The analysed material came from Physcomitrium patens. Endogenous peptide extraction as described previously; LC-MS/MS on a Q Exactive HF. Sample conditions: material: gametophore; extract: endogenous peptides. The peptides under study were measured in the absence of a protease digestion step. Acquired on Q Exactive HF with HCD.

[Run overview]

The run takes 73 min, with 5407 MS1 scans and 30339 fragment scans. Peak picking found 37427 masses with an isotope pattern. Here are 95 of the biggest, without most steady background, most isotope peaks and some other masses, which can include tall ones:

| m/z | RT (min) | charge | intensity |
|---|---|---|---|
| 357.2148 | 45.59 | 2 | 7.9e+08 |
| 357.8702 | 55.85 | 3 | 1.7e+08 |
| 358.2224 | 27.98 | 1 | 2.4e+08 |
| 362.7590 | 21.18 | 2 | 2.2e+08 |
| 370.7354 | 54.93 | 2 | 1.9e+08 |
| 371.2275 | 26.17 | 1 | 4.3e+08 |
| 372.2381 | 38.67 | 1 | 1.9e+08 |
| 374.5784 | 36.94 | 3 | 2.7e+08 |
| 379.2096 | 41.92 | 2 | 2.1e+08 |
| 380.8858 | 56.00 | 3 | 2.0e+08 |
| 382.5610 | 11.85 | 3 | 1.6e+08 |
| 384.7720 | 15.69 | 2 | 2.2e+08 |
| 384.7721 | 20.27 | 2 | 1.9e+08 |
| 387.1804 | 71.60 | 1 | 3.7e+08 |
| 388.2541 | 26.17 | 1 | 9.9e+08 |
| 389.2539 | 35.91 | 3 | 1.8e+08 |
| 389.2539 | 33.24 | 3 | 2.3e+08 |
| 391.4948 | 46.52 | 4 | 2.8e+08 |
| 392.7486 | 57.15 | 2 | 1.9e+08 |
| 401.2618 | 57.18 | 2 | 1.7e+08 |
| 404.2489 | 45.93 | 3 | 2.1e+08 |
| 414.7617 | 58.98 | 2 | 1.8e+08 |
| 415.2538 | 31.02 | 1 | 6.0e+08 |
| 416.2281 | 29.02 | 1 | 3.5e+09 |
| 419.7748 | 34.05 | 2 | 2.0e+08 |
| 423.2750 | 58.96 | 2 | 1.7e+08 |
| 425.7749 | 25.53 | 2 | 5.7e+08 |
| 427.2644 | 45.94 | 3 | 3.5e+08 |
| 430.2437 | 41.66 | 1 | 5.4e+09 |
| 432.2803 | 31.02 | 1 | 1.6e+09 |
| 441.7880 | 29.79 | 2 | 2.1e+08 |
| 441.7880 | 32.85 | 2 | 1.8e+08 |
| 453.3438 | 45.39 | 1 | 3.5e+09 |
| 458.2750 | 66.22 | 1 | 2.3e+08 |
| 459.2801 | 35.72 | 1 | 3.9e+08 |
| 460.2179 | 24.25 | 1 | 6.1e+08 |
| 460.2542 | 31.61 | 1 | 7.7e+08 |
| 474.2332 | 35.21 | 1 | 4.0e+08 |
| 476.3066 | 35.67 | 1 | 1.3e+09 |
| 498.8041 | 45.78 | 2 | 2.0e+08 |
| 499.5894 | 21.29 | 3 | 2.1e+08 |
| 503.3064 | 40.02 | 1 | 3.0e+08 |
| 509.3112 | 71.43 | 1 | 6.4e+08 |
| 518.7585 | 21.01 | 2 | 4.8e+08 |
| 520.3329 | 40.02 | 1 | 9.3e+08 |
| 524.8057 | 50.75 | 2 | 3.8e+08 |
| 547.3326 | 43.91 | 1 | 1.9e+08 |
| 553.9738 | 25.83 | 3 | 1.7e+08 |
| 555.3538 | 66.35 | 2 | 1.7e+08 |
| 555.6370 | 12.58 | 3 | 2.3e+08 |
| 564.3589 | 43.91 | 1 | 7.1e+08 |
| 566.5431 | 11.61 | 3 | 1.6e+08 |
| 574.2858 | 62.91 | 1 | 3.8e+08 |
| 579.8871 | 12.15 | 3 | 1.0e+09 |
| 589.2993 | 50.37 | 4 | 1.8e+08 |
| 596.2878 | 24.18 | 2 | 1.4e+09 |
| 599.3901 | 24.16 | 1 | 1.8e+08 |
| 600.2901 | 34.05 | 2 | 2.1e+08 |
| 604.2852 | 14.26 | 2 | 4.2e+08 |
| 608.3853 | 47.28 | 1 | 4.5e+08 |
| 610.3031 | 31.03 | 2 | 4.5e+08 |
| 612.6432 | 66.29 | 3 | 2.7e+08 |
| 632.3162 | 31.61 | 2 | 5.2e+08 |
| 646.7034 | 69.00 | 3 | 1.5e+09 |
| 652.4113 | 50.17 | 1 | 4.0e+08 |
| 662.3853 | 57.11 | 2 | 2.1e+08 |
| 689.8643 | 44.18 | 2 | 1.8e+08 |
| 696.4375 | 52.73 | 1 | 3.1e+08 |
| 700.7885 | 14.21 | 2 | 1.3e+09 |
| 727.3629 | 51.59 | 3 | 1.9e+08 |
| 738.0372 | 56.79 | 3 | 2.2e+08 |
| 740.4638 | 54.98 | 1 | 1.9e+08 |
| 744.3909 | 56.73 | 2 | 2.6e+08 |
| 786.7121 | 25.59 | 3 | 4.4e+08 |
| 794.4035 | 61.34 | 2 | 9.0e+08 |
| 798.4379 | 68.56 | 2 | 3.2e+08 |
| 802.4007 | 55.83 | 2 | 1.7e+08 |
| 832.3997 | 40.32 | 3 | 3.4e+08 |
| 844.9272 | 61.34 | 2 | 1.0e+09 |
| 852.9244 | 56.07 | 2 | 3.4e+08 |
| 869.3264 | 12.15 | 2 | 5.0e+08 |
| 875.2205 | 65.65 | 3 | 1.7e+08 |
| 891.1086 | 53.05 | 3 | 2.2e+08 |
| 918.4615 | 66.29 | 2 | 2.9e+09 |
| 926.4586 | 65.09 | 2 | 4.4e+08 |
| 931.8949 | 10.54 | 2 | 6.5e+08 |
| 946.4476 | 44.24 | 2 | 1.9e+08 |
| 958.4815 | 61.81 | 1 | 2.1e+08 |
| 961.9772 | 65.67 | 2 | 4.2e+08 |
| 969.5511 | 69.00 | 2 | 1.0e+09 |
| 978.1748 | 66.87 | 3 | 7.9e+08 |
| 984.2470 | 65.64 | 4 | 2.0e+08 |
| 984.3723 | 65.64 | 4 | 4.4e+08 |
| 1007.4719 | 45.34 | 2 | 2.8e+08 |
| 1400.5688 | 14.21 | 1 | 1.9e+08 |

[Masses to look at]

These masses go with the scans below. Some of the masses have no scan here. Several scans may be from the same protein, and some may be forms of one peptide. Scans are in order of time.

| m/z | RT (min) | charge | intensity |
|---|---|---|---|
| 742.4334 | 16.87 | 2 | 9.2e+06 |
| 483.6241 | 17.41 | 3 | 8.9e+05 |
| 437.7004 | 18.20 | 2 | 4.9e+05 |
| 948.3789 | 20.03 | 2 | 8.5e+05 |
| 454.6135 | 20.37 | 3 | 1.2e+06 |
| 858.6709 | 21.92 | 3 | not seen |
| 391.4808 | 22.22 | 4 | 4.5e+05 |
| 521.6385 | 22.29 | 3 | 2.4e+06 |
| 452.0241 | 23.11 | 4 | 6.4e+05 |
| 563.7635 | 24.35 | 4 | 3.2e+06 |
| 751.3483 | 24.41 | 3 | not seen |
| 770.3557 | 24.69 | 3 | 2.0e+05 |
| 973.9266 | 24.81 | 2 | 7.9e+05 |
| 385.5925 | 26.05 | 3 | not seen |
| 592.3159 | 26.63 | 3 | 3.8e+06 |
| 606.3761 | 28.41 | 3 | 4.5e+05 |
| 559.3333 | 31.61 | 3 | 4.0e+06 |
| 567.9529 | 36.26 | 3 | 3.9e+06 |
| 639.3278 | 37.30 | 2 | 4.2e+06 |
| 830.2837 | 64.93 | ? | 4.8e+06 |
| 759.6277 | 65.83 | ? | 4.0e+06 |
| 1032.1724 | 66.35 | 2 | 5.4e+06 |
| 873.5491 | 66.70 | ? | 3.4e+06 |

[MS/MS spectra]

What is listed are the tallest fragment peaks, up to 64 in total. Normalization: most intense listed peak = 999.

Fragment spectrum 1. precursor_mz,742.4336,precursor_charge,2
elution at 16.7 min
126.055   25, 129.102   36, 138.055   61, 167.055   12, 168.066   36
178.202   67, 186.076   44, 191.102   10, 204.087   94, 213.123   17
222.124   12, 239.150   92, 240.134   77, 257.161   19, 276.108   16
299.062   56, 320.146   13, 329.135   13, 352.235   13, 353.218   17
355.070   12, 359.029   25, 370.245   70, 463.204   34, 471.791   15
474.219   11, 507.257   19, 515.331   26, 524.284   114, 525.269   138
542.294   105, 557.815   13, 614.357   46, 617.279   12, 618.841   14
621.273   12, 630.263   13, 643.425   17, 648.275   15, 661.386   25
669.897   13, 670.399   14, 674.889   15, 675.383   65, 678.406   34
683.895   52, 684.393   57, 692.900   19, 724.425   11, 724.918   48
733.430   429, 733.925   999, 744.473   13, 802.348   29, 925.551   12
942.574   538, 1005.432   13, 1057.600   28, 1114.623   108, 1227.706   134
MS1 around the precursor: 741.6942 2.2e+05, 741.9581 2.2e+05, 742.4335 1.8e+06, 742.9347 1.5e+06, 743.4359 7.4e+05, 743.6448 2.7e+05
Peptide call: KGAIGDRISIIVQN [likely]; or KGAIGDIRSIIVQN [unlikely]
These differ by one swap of neighbours.
Protein: Uncharacterized protein (LOC112280060, A9S010), if the peptide is right
Fragment matches under the best match: b3-18 239.150; b3-17 240.134; b3 257.161; b4-18 352.235; b4-17 353.218; b4 370.245; y8(2+) 471.791; b6-18 524.284; b6-17 525.269; b6 542.294; y10(2+) 557.815; y11(2+) 614.357; p-18(2+) 733.430; p-17(2+) 733.925; y8-17 925.551; y8 942.574; y9 1057.600; y10 1114.623; y11 1227.706

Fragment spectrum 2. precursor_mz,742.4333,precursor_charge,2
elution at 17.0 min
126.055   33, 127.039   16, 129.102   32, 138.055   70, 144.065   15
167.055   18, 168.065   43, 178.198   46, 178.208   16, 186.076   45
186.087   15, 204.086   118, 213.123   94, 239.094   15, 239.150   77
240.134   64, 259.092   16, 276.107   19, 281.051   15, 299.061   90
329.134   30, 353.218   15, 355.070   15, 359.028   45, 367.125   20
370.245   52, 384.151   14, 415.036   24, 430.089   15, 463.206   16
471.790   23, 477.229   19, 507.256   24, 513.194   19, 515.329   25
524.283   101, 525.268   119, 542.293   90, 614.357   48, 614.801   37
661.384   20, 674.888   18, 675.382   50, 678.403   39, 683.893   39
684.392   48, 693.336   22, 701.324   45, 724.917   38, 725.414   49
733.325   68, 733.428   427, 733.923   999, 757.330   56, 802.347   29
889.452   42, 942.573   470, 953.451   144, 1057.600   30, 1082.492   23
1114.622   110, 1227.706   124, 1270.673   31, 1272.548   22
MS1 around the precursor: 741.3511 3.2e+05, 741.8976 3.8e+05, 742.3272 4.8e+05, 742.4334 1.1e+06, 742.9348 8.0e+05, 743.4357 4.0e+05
Peptide call: KGAIGDRISIIVQN [likely]; or KGAIGDIRSIIVQN [unlikely]
These differ by one swap of neighbours.
Protein: Uncharacterized protein (LOC112280060, A9S010), if the peptide is right
Fragment matches under the best match: b3-18 239.150; b3-17 240.134; b4-17 353.218; b4 370.245; y8(2+) 471.790; b6-18 524.283; b6-17 525.268; b6 542.293; y11(2+) 614.357; p-18(2+) 733.428; p-17(2+) 733.923; y8 942.573; y9 1057.600; y10 1114.622; y11 1227.706

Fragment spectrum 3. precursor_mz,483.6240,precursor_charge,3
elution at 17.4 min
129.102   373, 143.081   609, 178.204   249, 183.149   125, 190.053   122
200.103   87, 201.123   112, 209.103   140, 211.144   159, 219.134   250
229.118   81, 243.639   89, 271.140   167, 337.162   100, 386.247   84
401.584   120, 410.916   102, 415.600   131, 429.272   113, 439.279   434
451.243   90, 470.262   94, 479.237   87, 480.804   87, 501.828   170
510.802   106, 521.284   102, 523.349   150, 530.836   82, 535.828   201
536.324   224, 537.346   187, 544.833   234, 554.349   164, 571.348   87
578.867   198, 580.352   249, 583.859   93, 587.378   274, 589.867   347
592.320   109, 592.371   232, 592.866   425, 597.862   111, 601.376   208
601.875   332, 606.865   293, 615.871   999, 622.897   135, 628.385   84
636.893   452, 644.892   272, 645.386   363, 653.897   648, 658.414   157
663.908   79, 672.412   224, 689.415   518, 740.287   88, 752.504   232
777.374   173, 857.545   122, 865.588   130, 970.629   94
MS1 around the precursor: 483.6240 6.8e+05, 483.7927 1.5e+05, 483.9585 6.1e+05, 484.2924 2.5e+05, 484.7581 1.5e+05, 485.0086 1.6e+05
Peptide call: AAQAHLAKKTPLIS [confident]
Protein: a variant or close relative of alanine--glyoxylate transaminase (LOC112274328, A9TY57)
Fragment matches: b2 143.081; internal PL-28 183.149; internal AQ 200.103; y2-18 201.123; internal AH 209.103; internal PL 211.144; y2 219.134; b3 271.140; internal QAH 337.162; y4 429.272; a5 451.243; b5 479.237; b10(2+) 510.802; y10(2+) 554.349; y11(2+) 589.867; b6 592.320; b12-18(2+) 606.865; b12(2+) 615.871; y12-18(2+) 644.892; y12-17(2+) 645.386; y12(2+) 653.897; y6 658.414; b13(2+) 672.412; y13(2+) 689.415; y8 857.545; y9 970.629

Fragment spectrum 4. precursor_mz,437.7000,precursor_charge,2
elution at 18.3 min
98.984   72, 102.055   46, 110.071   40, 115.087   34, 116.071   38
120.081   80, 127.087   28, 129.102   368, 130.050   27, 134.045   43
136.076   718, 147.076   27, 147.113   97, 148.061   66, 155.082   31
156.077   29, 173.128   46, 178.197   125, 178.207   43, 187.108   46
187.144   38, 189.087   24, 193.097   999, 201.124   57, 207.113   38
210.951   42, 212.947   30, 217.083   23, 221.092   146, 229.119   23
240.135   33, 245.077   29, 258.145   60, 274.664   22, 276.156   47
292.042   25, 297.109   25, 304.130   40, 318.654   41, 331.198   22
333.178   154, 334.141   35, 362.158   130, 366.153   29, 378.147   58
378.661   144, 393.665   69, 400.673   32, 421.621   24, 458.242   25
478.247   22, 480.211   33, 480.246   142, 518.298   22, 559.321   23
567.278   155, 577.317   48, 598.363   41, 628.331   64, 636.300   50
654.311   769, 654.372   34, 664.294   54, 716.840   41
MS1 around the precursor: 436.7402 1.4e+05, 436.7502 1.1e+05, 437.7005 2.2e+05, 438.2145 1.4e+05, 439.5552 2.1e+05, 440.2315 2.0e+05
Peptide call: GYSSFGEK [confident]
Protein: Uncharacterized protein (LOC112291895, A0A2K1JGE6)
Fragment matches: imm. E 102.055; imm. F 120.081; y1-18 129.102; imm. Y 136.076; y1 147.113; a2 193.097; b2 221.092; y2-18 258.145; y2 276.156; y6-18(2+) 318.654; y3 333.178; internal FGE 334.141; y7-17(2+) 400.673; y4 480.246; y5 567.278; y6-18 636.300; y6 654.311

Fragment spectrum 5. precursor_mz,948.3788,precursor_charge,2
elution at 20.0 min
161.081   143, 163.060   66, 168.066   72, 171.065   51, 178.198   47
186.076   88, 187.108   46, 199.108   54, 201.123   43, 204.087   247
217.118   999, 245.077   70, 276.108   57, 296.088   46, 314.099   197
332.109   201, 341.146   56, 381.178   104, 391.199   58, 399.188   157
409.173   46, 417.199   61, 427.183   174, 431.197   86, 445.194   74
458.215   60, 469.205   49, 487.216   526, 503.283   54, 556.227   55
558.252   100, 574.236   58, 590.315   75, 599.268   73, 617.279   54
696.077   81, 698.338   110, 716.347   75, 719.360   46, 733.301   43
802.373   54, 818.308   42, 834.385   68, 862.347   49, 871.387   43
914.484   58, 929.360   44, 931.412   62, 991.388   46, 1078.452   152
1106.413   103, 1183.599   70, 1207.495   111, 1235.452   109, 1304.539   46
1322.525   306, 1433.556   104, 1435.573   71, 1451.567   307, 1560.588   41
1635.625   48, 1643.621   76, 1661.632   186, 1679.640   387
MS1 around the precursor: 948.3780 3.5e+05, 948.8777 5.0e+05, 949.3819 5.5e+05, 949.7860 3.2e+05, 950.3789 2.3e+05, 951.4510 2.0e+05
Peptide call: EDSIEDEEDDESKGTPT [confident]
Protein: EF-hand domain-containing protein (LOC112279966, A0A2K1KT83)
Fragment matches: y2-18 199.108; internal SI 201.123; y2 217.118; b2 245.077; b3-18 314.099; b3 332.109; a4 417.199; b4-18 427.183; b4 445.194; y5 503.283; b5-18 556.227; b5 574.236; y6 590.315; y7 719.360; b7 818.308; y8 834.385; y10 1078.452; y11 1207.495; y12 1322.525; y13-18 1433.556; y13 1451.567; b14-18 1560.588; b15-18 1661.632; b15 1679.640

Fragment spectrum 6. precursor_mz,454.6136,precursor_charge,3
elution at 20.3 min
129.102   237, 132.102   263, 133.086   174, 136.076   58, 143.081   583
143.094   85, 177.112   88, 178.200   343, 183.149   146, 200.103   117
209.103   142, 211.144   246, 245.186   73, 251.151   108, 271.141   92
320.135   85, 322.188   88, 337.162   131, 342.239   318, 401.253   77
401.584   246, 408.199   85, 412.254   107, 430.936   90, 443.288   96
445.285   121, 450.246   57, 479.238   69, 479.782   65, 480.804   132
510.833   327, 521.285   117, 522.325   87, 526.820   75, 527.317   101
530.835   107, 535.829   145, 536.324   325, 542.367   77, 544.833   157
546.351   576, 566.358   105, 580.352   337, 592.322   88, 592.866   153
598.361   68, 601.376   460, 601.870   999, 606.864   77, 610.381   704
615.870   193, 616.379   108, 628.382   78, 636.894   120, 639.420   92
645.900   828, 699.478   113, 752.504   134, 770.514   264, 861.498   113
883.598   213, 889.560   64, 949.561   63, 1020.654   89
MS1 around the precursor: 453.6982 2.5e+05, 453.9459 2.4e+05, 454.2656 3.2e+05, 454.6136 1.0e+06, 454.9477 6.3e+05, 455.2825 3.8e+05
Compared with scan 3, the neutral mass is about 87.03 Da lighter. Shared peaks include scan 3's b2, b3, b5, b6 and b12(2+). Moved by the same mass, divided by the ion's charge: scan 3's y2 to 132.102 (y1 here), y4 to 342.239 (y3 here), y8 to 770.514 (y7 here), y9 to 883.598 (y8 here), y10(2+) to 510.833 (y9(2+) here).
Peptide call: AAQAHLAKKTPLI [confident]
Protein: alanine--glyoxylate transaminase (LOC112274328, A9TY57)
Fragment matches: y1 132.102; b2 143.081; internal PL-28 183.149; internal AQ 200.103; internal AH 209.103; internal PL 211.144; y2 245.186; internal HL 251.151; b3 271.141; internal AHL 322.188; internal QAH 337.162; y3 342.239; internal AQAH 408.199; y12(3+) 430.936; y4 443.288; internal QAHL 450.246; b5 479.238; y9(2+) 510.833; y10(2+) 546.351; b6 592.322; y11-18(2+) 601.376; y11-17(2+) 601.870; b12-18(2+) 606.864; y11(2+) 610.381; b12(2+) 615.870; y12-18(2+) 636.894; y12(2+) 645.900; y6 699.478; y7-18 752.504; y7 770.514; y8 883.598; y9 1020.654

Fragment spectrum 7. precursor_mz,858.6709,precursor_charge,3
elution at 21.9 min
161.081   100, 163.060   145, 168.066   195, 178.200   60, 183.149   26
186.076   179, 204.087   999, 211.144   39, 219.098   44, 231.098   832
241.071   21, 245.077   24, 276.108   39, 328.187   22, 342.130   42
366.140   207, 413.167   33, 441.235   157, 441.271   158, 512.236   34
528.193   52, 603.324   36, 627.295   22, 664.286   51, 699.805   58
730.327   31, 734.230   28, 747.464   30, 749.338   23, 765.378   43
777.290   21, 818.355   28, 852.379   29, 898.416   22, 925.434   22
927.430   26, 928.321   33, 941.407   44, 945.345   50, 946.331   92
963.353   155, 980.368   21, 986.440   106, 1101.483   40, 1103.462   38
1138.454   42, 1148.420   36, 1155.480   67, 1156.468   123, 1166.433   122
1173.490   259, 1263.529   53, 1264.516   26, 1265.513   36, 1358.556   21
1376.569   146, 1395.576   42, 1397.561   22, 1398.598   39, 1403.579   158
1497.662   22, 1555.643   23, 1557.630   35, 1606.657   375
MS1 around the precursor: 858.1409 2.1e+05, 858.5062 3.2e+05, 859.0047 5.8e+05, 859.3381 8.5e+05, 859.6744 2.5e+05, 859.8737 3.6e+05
Peptide call: not identified

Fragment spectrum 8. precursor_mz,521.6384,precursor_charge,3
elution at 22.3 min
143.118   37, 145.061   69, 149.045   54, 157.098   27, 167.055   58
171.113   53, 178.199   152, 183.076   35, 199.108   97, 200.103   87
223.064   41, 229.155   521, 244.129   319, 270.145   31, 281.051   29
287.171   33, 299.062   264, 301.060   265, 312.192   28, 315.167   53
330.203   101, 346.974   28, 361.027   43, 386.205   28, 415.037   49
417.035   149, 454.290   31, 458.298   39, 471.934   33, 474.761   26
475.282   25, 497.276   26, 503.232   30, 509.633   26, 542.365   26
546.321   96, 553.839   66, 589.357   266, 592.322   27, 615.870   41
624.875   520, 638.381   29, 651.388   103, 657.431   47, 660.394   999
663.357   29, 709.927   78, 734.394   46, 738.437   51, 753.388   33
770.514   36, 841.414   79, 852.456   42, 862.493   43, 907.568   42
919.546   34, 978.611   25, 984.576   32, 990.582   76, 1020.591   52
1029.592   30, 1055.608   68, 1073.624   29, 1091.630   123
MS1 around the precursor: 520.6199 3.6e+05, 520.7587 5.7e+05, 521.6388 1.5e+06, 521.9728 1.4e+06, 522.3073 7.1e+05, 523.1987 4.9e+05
Peptide call: SGVAAAQAHLAKKTPL [confident]
Protein: alanine--glyoxylate transaminase (LOC112274328, A9TY57)
Fragment matches: internal VA-28 143.118; b2 145.061; internal GV 157.098; internal VA 171.113; internal TP 199.108; internal AQ 200.103; y2 229.155; b3 244.129; a4 287.171; y3-18 312.192; b4 315.167; y3 330.203; b5 386.205; y8(2+) 454.290; y4 458.298; y10(2+) 553.839; y11(2+) 589.357; y12-18(2+) 615.870; y12(2+) 624.875; y13-18(2+) 651.388; y6 657.431; y13(2+) 660.394; y14(2+) 709.927; y15(2+) 738.437; y7 770.514; y8 907.568; y9 978.611

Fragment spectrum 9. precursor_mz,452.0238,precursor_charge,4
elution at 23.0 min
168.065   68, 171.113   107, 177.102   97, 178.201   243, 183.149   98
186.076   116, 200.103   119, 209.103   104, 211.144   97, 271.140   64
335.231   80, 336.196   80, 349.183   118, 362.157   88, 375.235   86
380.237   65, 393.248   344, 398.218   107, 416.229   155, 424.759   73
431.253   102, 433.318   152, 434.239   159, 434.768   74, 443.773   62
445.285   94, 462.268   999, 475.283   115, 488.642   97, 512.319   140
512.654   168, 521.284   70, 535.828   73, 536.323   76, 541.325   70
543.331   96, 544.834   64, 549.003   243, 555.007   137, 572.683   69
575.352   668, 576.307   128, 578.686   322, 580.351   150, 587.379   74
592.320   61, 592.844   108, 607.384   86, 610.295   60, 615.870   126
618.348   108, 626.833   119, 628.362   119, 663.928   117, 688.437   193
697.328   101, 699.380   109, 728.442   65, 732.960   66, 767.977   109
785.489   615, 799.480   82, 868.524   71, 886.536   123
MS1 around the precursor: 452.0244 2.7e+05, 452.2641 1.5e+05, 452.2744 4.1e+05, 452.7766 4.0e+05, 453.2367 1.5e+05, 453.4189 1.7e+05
Relative to scan 3, the neutral mass is about 356.22 Da heavier. Recurring here: that scan's b3, b6 and b12(2+). Shifted by that mass, divided by the ion's charge: that scan's y2 to 575.352 (y5 here), y4 to 785.489 (y7 here), y11(2+) to 767.977 (y14(2+) here).
Peptide call: AAQAHLAKKTPLISSRI [confident]
Protein: a variant or close relative of alanine--glyoxylate transaminase (LOC112274328, A9TY57)
Fragment matches: internal PL-28 183.149; internal AQ 200.103; internal AH 209.103; internal PL 211.144; b3 271.140; y3 375.235; y7(2+) 393.248; y8-18(2+) 434.768; y8(2+) 443.773; y4 462.268; y13(3+) 488.642; y14(3+) 512.319; y14(3+) iso1 512.654; y15(3+) 555.007; y5 575.352; y16(3+) 578.686; b6 592.320; y11(2+) 607.384; b12(2+) 615.870; y12(2+) 663.928; y6 688.437; y14(2+) 767.977; y7 785.489; y8-18 868.524; y8 886.536

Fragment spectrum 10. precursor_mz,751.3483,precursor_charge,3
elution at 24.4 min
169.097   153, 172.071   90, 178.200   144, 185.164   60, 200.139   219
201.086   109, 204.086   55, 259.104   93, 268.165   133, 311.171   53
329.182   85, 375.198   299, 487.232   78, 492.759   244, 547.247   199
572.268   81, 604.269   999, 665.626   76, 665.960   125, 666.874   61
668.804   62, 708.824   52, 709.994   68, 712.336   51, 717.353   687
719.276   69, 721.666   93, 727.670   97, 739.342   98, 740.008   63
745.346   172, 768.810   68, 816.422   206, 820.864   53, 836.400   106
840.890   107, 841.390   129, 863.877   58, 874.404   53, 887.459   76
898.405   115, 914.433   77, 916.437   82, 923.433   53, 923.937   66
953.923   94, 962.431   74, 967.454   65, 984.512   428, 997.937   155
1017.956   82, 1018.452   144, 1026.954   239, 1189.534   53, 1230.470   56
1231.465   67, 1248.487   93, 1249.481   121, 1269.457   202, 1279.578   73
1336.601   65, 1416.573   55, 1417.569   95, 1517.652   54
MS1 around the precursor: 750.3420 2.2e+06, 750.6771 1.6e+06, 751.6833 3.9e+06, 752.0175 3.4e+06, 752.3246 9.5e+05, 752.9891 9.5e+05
Peptide call: AKEQDGTSVFTDHSDKVSTEA [probable]
Protein: Uncharacterized protein (LOC112291895, A0A2K1JGE6)
Fragment matches: b2 200.139; y2-18 201.086; b3-18 311.171; b3 329.182; y9(2+) 487.232; b5 572.268; y12(2+) 668.804; b13(2+) 708.824; y20(3+) 727.670; p-18(3+) 745.346; y8 836.400; y16(2+) 840.890; y16(2+) iso1 841.390; y17(2+) 898.405; b17-18(2+) 914.433; b9 916.437; b17(2+) 923.433; b17(2+) iso1 923.937; y18-17(2+) 953.923; y18(2+) 962.431; y19-18(2+) 1017.956; y19-18(2+) iso1 1018.452; y19(2+) 1026.954; y11 1189.534; b12 1279.578; y12 1336.601

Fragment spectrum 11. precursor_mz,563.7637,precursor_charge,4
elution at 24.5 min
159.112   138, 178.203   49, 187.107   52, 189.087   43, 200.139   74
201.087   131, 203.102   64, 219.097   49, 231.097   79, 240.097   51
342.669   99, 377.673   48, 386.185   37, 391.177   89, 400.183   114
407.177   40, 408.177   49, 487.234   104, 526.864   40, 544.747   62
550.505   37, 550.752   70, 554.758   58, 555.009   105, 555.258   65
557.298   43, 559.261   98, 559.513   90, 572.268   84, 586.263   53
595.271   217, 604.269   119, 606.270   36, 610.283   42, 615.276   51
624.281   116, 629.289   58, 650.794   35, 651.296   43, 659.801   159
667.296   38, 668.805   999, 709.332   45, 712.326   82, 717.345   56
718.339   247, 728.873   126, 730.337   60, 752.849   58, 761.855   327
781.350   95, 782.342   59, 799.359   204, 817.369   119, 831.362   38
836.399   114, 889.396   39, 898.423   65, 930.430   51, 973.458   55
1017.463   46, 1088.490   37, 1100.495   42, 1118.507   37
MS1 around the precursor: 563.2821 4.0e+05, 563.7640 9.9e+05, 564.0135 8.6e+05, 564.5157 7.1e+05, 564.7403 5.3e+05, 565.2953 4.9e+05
Same neutral mass as scan 10, in a different charge state and at about the same time. Shared peaks include scan 10's b2, b5, y8, y9(2+) and y12(2+).
Peptide call: AKEQDGTSVFTDHSDKVSTEA [confident]
Protein: Uncharacterized protein (LOC112291895, A0A2K1JGE6)
Fragment matches: internal SV-28 159.112; internal SV 187.107; internal TS 189.087; b2 200.139; y2-18 201.087; internal TE-28 203.102; y2 219.097; internal TE 231.097; b8-18(2+) 400.183; y4 407.177; y9(2+) 487.234; y10(2+) 544.747; p-18(4+) 559.261; p-17(4+) 559.513; b5 572.268; y11-18(2+) 586.263; y11(2+) 595.271; b6 629.289; y12-18(2+) 659.801; y12(2+) 668.805; y13-18(2+) 709.332; b7-18 712.326; y13(2+) 718.339; b7 730.337; y14-18(2+) 752.849; y14(2+) 761.855; b8-18 799.359; b8 817.369; y8 836.399; y17-18(2+) 889.396; b9-18 898.423; y9 973.458; y10 1088.490

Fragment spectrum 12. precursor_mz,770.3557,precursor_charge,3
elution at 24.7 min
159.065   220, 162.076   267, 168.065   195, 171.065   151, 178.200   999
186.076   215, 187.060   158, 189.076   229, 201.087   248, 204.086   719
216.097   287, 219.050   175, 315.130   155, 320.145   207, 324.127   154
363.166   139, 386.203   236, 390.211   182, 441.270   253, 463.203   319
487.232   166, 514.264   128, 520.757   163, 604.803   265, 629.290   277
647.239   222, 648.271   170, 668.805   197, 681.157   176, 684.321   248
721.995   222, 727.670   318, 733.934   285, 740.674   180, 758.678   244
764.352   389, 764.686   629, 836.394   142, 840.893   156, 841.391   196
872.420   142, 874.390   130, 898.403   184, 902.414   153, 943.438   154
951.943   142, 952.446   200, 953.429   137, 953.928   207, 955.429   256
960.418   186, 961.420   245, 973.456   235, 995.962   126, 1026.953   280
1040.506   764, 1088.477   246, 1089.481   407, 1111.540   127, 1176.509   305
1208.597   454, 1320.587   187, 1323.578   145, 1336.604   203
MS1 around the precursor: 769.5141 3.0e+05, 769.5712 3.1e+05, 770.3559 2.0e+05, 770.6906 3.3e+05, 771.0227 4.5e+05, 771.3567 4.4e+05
Relative to scan 11, the neutral mass is about 57.02 Da heavier. Shared peaks include scan 11's y8 and y10. Shifted by that mass: scan 11's b5 to 629.290 (b6 here), b8 to 874.390 (b9 here).
Peptide call: GAKEQDGTSVFTDHSDKVSTEA [confident]
Protein: Uncharacterized protein (LOC112291895, A0A2K1JGE6)
Fragment matches: y2-18 201.087; y3 320.145; b4 386.203; b10(2+) 487.232; b5 514.264; b6 629.290; b13(2+) 668.805; y20(3+) 727.670; p-18(3+) 764.352; p-17(3+) 764.686; y8 836.394; y16(2+) 840.893; y16(2+) iso1 841.391; b9 874.390; y17(2+) 898.403; b17(2+) 902.414; b18-17(2+) 943.438; b18(2+) 951.943; b18(2+) iso1 952.446; y18-18(2+) 953.429; y18-17(2+) 953.928; b10 973.456; y19(2+) 1026.953; y10 1088.477; b13 1336.604

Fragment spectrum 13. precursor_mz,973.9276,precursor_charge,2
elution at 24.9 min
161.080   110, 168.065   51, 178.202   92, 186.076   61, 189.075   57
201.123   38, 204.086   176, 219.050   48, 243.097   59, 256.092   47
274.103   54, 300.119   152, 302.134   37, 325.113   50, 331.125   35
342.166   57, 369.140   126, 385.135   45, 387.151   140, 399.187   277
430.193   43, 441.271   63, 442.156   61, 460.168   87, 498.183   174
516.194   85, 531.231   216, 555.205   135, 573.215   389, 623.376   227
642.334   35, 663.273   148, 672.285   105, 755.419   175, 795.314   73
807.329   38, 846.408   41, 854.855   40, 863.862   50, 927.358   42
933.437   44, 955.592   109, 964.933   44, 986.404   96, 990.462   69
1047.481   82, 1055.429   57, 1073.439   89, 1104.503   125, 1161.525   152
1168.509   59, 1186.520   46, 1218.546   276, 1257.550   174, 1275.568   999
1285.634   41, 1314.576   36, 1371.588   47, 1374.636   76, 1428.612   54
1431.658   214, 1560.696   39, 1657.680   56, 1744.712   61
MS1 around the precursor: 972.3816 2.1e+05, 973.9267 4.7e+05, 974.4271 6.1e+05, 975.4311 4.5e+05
Peptide call: [+42.0106]-AEGSEGVGGGGGGSRGGGGGDSLA [confident]
Protein: ubiquitinyl hydrolase 1 (LOC112284294, A0A2K1KAY9)
Fragment matches: internal SL 201.123; b2 243.097; internal EGS-18 256.092; internal EGS 274.103; b3 300.119; internal GSEG 331.125; b4-18 369.140; b4 387.151; b5-18 498.183; b5 516.194; b6-18 555.205; b6 573.215; b7 672.285; y10 846.408; b22-18(2+) 863.862; y11 933.437; y12 990.462; y13 1047.481; y14 1104.503; y15 1161.525; y16 1218.546; b15 1257.550; y17 1275.568; b16 1314.576; b17 1371.588; y18 1374.636; b18 1428.612; y19 1431.658; y20 1560.696; b21 1657.680; b22 1744.712

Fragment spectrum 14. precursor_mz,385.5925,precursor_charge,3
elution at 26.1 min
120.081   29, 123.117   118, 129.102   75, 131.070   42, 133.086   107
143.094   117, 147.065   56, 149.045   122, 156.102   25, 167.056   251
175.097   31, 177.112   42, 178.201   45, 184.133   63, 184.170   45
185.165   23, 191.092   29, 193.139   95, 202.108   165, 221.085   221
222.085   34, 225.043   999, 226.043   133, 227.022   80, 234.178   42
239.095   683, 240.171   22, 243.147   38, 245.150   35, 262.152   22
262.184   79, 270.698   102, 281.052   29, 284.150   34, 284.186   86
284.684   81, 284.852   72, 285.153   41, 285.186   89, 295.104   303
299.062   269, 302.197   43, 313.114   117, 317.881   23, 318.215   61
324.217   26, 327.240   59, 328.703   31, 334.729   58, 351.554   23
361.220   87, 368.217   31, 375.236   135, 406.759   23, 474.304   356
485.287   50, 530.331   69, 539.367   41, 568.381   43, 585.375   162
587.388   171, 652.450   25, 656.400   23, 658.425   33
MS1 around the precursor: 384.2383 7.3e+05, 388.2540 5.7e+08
Peptide call: KKTPLIVSRI [probable]
Protein: alanine--glyoxylate transaminase (LOC112274328, A9TY57)
Fragment matches: b2(2+) 129.102; b2-17 240.171; y3 375.236; y4 474.304; b5 568.381; y5 587.388

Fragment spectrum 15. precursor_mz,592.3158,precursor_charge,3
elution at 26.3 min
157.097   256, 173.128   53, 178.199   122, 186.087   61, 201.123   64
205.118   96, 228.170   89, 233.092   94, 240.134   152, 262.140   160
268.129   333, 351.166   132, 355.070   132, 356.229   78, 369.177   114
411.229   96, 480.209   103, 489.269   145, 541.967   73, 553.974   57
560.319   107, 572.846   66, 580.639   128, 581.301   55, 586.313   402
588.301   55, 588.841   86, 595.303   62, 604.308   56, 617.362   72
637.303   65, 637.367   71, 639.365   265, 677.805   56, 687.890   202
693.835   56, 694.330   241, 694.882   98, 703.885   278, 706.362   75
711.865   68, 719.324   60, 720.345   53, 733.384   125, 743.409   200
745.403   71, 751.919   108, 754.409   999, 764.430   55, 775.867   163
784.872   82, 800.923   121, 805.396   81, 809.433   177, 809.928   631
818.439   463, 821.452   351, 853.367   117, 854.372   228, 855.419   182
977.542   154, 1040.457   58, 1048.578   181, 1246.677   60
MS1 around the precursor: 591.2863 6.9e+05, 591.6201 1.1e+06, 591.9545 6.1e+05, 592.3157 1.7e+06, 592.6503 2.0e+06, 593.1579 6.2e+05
Peptide call: SVAEKDPARFKLDAVE [probable]
Protein: t-SNARE coiled-coil homology domain-containing protein (LOC112279288, A9S878)
Fragment matches: b3-18 240.134; b4-18 369.177; y7(2+) 411.229; y8(2+) 489.269; p-18(3+) 586.313; y12(2+) 694.882; y7 821.452; y8 977.542; y9 1048.578

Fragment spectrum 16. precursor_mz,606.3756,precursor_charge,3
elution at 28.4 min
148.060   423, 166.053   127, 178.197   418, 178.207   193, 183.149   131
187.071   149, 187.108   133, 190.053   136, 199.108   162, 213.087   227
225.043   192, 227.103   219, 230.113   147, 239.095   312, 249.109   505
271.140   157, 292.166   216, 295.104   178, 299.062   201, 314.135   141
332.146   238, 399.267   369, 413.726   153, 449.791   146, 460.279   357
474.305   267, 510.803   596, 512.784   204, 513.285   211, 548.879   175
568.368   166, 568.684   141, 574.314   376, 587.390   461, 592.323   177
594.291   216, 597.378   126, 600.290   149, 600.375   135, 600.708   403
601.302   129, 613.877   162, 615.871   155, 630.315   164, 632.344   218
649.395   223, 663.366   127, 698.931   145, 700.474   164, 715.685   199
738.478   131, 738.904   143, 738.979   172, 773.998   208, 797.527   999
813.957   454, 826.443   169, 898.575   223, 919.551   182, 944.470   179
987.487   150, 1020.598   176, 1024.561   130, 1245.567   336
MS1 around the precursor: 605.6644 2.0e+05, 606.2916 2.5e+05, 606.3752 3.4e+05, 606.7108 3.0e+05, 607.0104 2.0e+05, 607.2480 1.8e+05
Relative to scan 6, the neutral mass is about 455.29 Da heavier. The peaks in common include that scan's b3, b6 and b12(2+). Moved by the same mass, divided by the ion's charge: that scan's y1 to 587.390 (y5 here), y2 to 700.474 (y6 here), y3 to 797.527 (y7 here), y4 to 898.575 (y8 here), y9(2+) to 738.478 (y13(2+) here).
Peptide call: AAQAHLAKKTPLIVSRI [confident]
Protein: alanine--glyoxylate transaminase (LOC112274328, A9TY57)
Fragment matches: b3 271.140; y7(2+) 399.267; y8(2+) 449.791; b9(2+) 460.279; y4 474.305; b10(2+) 510.803; b6-18 574.314; y5 587.390; b6 592.323; p-18(3+) 600.375; p-17(3+) 600.708; b12(2+) 615.871; y6 700.474; y13(2+) 738.478; y13(2+) iso1 738.979; y14(2+) 773.998; y7 797.527; y8 898.575; b9 919.551; b10 1020.598

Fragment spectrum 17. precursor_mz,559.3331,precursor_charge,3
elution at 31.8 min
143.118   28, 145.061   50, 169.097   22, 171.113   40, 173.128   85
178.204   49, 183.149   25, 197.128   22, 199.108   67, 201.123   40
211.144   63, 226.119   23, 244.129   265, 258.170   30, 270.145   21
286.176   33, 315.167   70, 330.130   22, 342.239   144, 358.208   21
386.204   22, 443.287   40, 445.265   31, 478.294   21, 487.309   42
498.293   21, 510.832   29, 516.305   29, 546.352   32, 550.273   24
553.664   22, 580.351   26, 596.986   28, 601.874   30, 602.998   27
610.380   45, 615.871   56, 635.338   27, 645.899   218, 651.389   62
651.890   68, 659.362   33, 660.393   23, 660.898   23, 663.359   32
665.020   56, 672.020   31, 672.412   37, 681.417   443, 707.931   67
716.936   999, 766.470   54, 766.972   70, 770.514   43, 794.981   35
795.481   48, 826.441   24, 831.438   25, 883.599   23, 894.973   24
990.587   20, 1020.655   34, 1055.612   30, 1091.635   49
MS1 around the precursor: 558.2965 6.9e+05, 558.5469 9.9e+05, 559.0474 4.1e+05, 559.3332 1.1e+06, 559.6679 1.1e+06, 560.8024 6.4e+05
Relative to scan 8, this peptide measures about 113.08 Da heavier. Recurring here: that scan's b2, b3, b4 and b5. Shifted by that mass: scan 8's y2 to 342.239 (y3 here), y3 to 443.287 (y4 here), y6 to 770.514 (y7 here), y7 to 883.599 (y8 here), y8 to 1020.655 (y9 here).
Peptide call: SGVAAAQAHLAKKTPLI [confident]
Protein: alanine--glyoxylate transaminase (LOC112274328, A9TY57)
Fragment matches: internal VA-28 143.118; b2 145.061; internal VA 171.113; internal PL-28 183.149; internal TP 199.108; internal PL 211.144; b3-18 226.119; b3 244.129; b4 315.167; y3 342.239; a5 358.208; b5 386.204; y4 443.287; y14(3+) 478.294; y9(2+) 510.832; y10(2+) 546.352; p-17(3+) 553.664; y11(2+) 610.380; y12(2+) 645.899; b14-17(2+) 659.362; y13-18(2+) 672.412; y13(2+) 681.417; y14-18(2+) 707.931; y14(2+) 716.936; y15(2+) 766.470; y15(2+) iso1 766.972; y7 770.514; y16(2+) 794.981; y16(2+) iso1 795.481; y8 883.599; y9 1020.655

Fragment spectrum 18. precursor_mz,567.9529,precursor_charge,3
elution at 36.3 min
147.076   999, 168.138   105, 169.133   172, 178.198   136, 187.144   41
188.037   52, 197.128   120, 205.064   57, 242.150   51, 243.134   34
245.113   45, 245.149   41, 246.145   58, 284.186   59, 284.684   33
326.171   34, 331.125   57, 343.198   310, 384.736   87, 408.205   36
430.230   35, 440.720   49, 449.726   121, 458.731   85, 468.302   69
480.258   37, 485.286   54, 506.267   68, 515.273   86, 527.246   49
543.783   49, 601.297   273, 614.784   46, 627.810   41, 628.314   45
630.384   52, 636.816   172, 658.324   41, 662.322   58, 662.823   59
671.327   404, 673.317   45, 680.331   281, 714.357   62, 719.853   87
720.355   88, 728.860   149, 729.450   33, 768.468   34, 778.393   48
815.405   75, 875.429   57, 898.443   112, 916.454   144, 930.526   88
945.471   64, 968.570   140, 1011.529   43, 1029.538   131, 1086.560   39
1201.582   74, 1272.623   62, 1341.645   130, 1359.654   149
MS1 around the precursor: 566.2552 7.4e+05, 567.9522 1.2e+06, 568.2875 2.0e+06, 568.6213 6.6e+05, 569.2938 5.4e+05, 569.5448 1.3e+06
Peptide call: KVHDSFTTIGDASPVQ [confident]
Protein: PsbP C-terminal domain-containing protein (LOC112281476, A0A2K1KN31)
Fragment matches: y1 147.076; internal PV-28 169.133; internal PV 197.128; y2 246.145; y3-17 326.171; internal GDAS 331.125; y3 343.198; b7(2+) 408.205; y4 430.230; b8-18(2+) 449.726; b8(2+) 458.731; b4 480.258; b9-18(2+) 506.267; b9(2+) 515.273; b10(2+) 543.783; b11(2+) 601.297; b12-18(2+) 627.810; b12-18(2+) iso1 628.314; b12(2+) 636.816; b13-18(2+) 671.327; y7 673.317; b13(2+) 680.331; b6 714.357; b14-18(2+) 719.853; b14-18(2+) iso1 720.355; b14(2+) 728.860; b15(2+) 778.393; b7 815.405; b8-18 898.443; b8 916.454; b9-18 1011.529; b9 1029.538; b10 1086.560; b11 1201.582; b12 1272.623; b13-18 1341.645; b13 1359.654

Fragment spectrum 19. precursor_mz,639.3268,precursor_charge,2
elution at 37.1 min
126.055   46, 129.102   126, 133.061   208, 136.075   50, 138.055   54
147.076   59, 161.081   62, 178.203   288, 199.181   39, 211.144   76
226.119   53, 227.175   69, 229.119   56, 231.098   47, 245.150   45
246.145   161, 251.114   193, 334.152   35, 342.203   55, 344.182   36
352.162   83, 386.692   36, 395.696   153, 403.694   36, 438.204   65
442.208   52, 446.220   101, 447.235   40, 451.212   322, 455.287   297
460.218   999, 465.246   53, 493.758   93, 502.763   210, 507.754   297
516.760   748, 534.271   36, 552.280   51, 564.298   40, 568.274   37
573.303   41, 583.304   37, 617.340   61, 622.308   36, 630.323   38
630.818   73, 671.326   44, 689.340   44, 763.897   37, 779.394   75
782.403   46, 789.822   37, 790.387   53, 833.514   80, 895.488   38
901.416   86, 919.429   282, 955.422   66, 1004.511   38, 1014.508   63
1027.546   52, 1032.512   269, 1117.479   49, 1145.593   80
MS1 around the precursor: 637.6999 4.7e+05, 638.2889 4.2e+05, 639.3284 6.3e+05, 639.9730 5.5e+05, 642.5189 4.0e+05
Peptide call: [+42.0106]-AHTLSHTELLN [confident]
Protein: Intracellular pathogenesis-related protein-like protein (LOC112278875, Q9AXI3)
Fragment matches: y1 133.061; internal LL-28 199.181; internal LL 227.175; y2-17 229.119; internal TE 231.098; y2 246.145; b2 251.114; b3-18 334.152; y3-17 342.203; internal TEL 344.182; b3 352.162; b7-18(2+) 386.692; b7(2+) 395.696; b4-18 447.235; b8-18(2+) 451.212; b8(2+) 460.218; b4 465.246; b9-18(2+) 507.754; b9(2+) 516.760; b5-18 534.271; b5 552.280; b10-18(2+) 564.298; b10(2+) 573.303; p-18(2+) 630.323; p-17(2+) 630.818; b6-18 671.326; b6 689.340; b7 790.387; b8-18 901.416; b8 919.429; a9 1004.511; b9-18 1014.508; y9 1027.546; b9 1032.512; b10 1145.593

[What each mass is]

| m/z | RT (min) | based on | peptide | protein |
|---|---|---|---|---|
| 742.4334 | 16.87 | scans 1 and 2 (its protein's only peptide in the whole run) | KGAIGDRISIIVQN (uncertain) | Uncharacterized protein (A9S010), if the peptide is right (rests on one peptide) |
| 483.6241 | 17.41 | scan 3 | AAQAHLAKKTPLIS | a variant or close relative of alanine--glyoxylate transaminase (A9TY57) |
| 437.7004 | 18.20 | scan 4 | GYSSFGEK | Uncharacterized protein (A0A2K1JGE6) |
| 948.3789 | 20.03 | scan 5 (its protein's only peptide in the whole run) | EDSIEDEEDDESKGTPT | EF-hand domain-containing protein (A0A2K1KT83) (rests on one peptide) |
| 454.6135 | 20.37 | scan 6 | AAQAHLAKKTPLI | alanine--glyoxylate transaminase (A9TY57) |
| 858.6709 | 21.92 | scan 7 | unknown | - |
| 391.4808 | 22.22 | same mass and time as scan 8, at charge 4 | SGVAAAQAHLAKKTPL | alanine--glyoxylate transaminase (A9TY57) |
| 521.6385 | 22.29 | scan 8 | SGVAAAQAHLAKKTPL | alanine--glyoxylate transaminase (A9TY57) |
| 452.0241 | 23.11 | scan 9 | AAQAHLAKKTPLISSRI | a variant or close relative of alanine--glyoxylate transaminase (A9TY57) |
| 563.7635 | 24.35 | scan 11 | AKEQDGTSVFTDHSDKVSTEA | Uncharacterized protein (A0A2K1JGE6) |
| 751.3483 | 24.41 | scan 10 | AKEQDGTSVFTDHSDKVSTEA | Uncharacterized protein (A0A2K1JGE6) |
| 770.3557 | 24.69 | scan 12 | GAKEQDGTSVFTDHSDKVSTEA | Uncharacterized protein (A0A2K1JGE6) |
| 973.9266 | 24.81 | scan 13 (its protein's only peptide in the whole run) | [+42.0106]-AEGSEGVGGGGGGSRGGGGGDSLA | ubiquitinyl hydrolase 1 (A0A2K1KAY9) (rests on one peptide) |
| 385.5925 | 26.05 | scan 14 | KKTPLIVSRI | alanine--glyoxylate transaminase (A9TY57) |
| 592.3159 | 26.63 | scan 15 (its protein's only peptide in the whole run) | SVAEKDPARFKLDAVE | t-SNARE coiled-coil homology domain-containing protein (A9S878) (rests on one peptide) |
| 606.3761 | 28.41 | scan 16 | AAQAHLAKKTPLIVSRI | alanine--glyoxylate transaminase (A9TY57) |
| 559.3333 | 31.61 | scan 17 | SGVAAAQAHLAKKTPLI | alanine--glyoxylate transaminase (A9TY57) |
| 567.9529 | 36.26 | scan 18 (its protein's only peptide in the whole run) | KVHDSFTTIGDASPVQ | PsbP C-terminal domain-containing protein (A0A2K1KN31) (rests on one peptide) |
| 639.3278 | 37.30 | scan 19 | [+42.0106]-AHTLSHTELLN | Intracellular pathogenesis-related protein-like protein (Q9AXI3) |
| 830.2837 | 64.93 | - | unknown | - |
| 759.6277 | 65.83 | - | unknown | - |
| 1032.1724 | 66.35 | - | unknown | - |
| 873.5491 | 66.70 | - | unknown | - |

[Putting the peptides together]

- Scans 3, 6, 8, 9, 14, 16 and 17: 7 peptides of alanine--glyoxylate transaminase (LOC112274328, A9TY57) or of its close relatives.
- Scans 4, 10, 11 and 12: 3 peptides of Uncharacterized protein (LOC112291895, A0A2K1JGE6). These scans cover residues 73-80 and 145-166 of its 166 residues.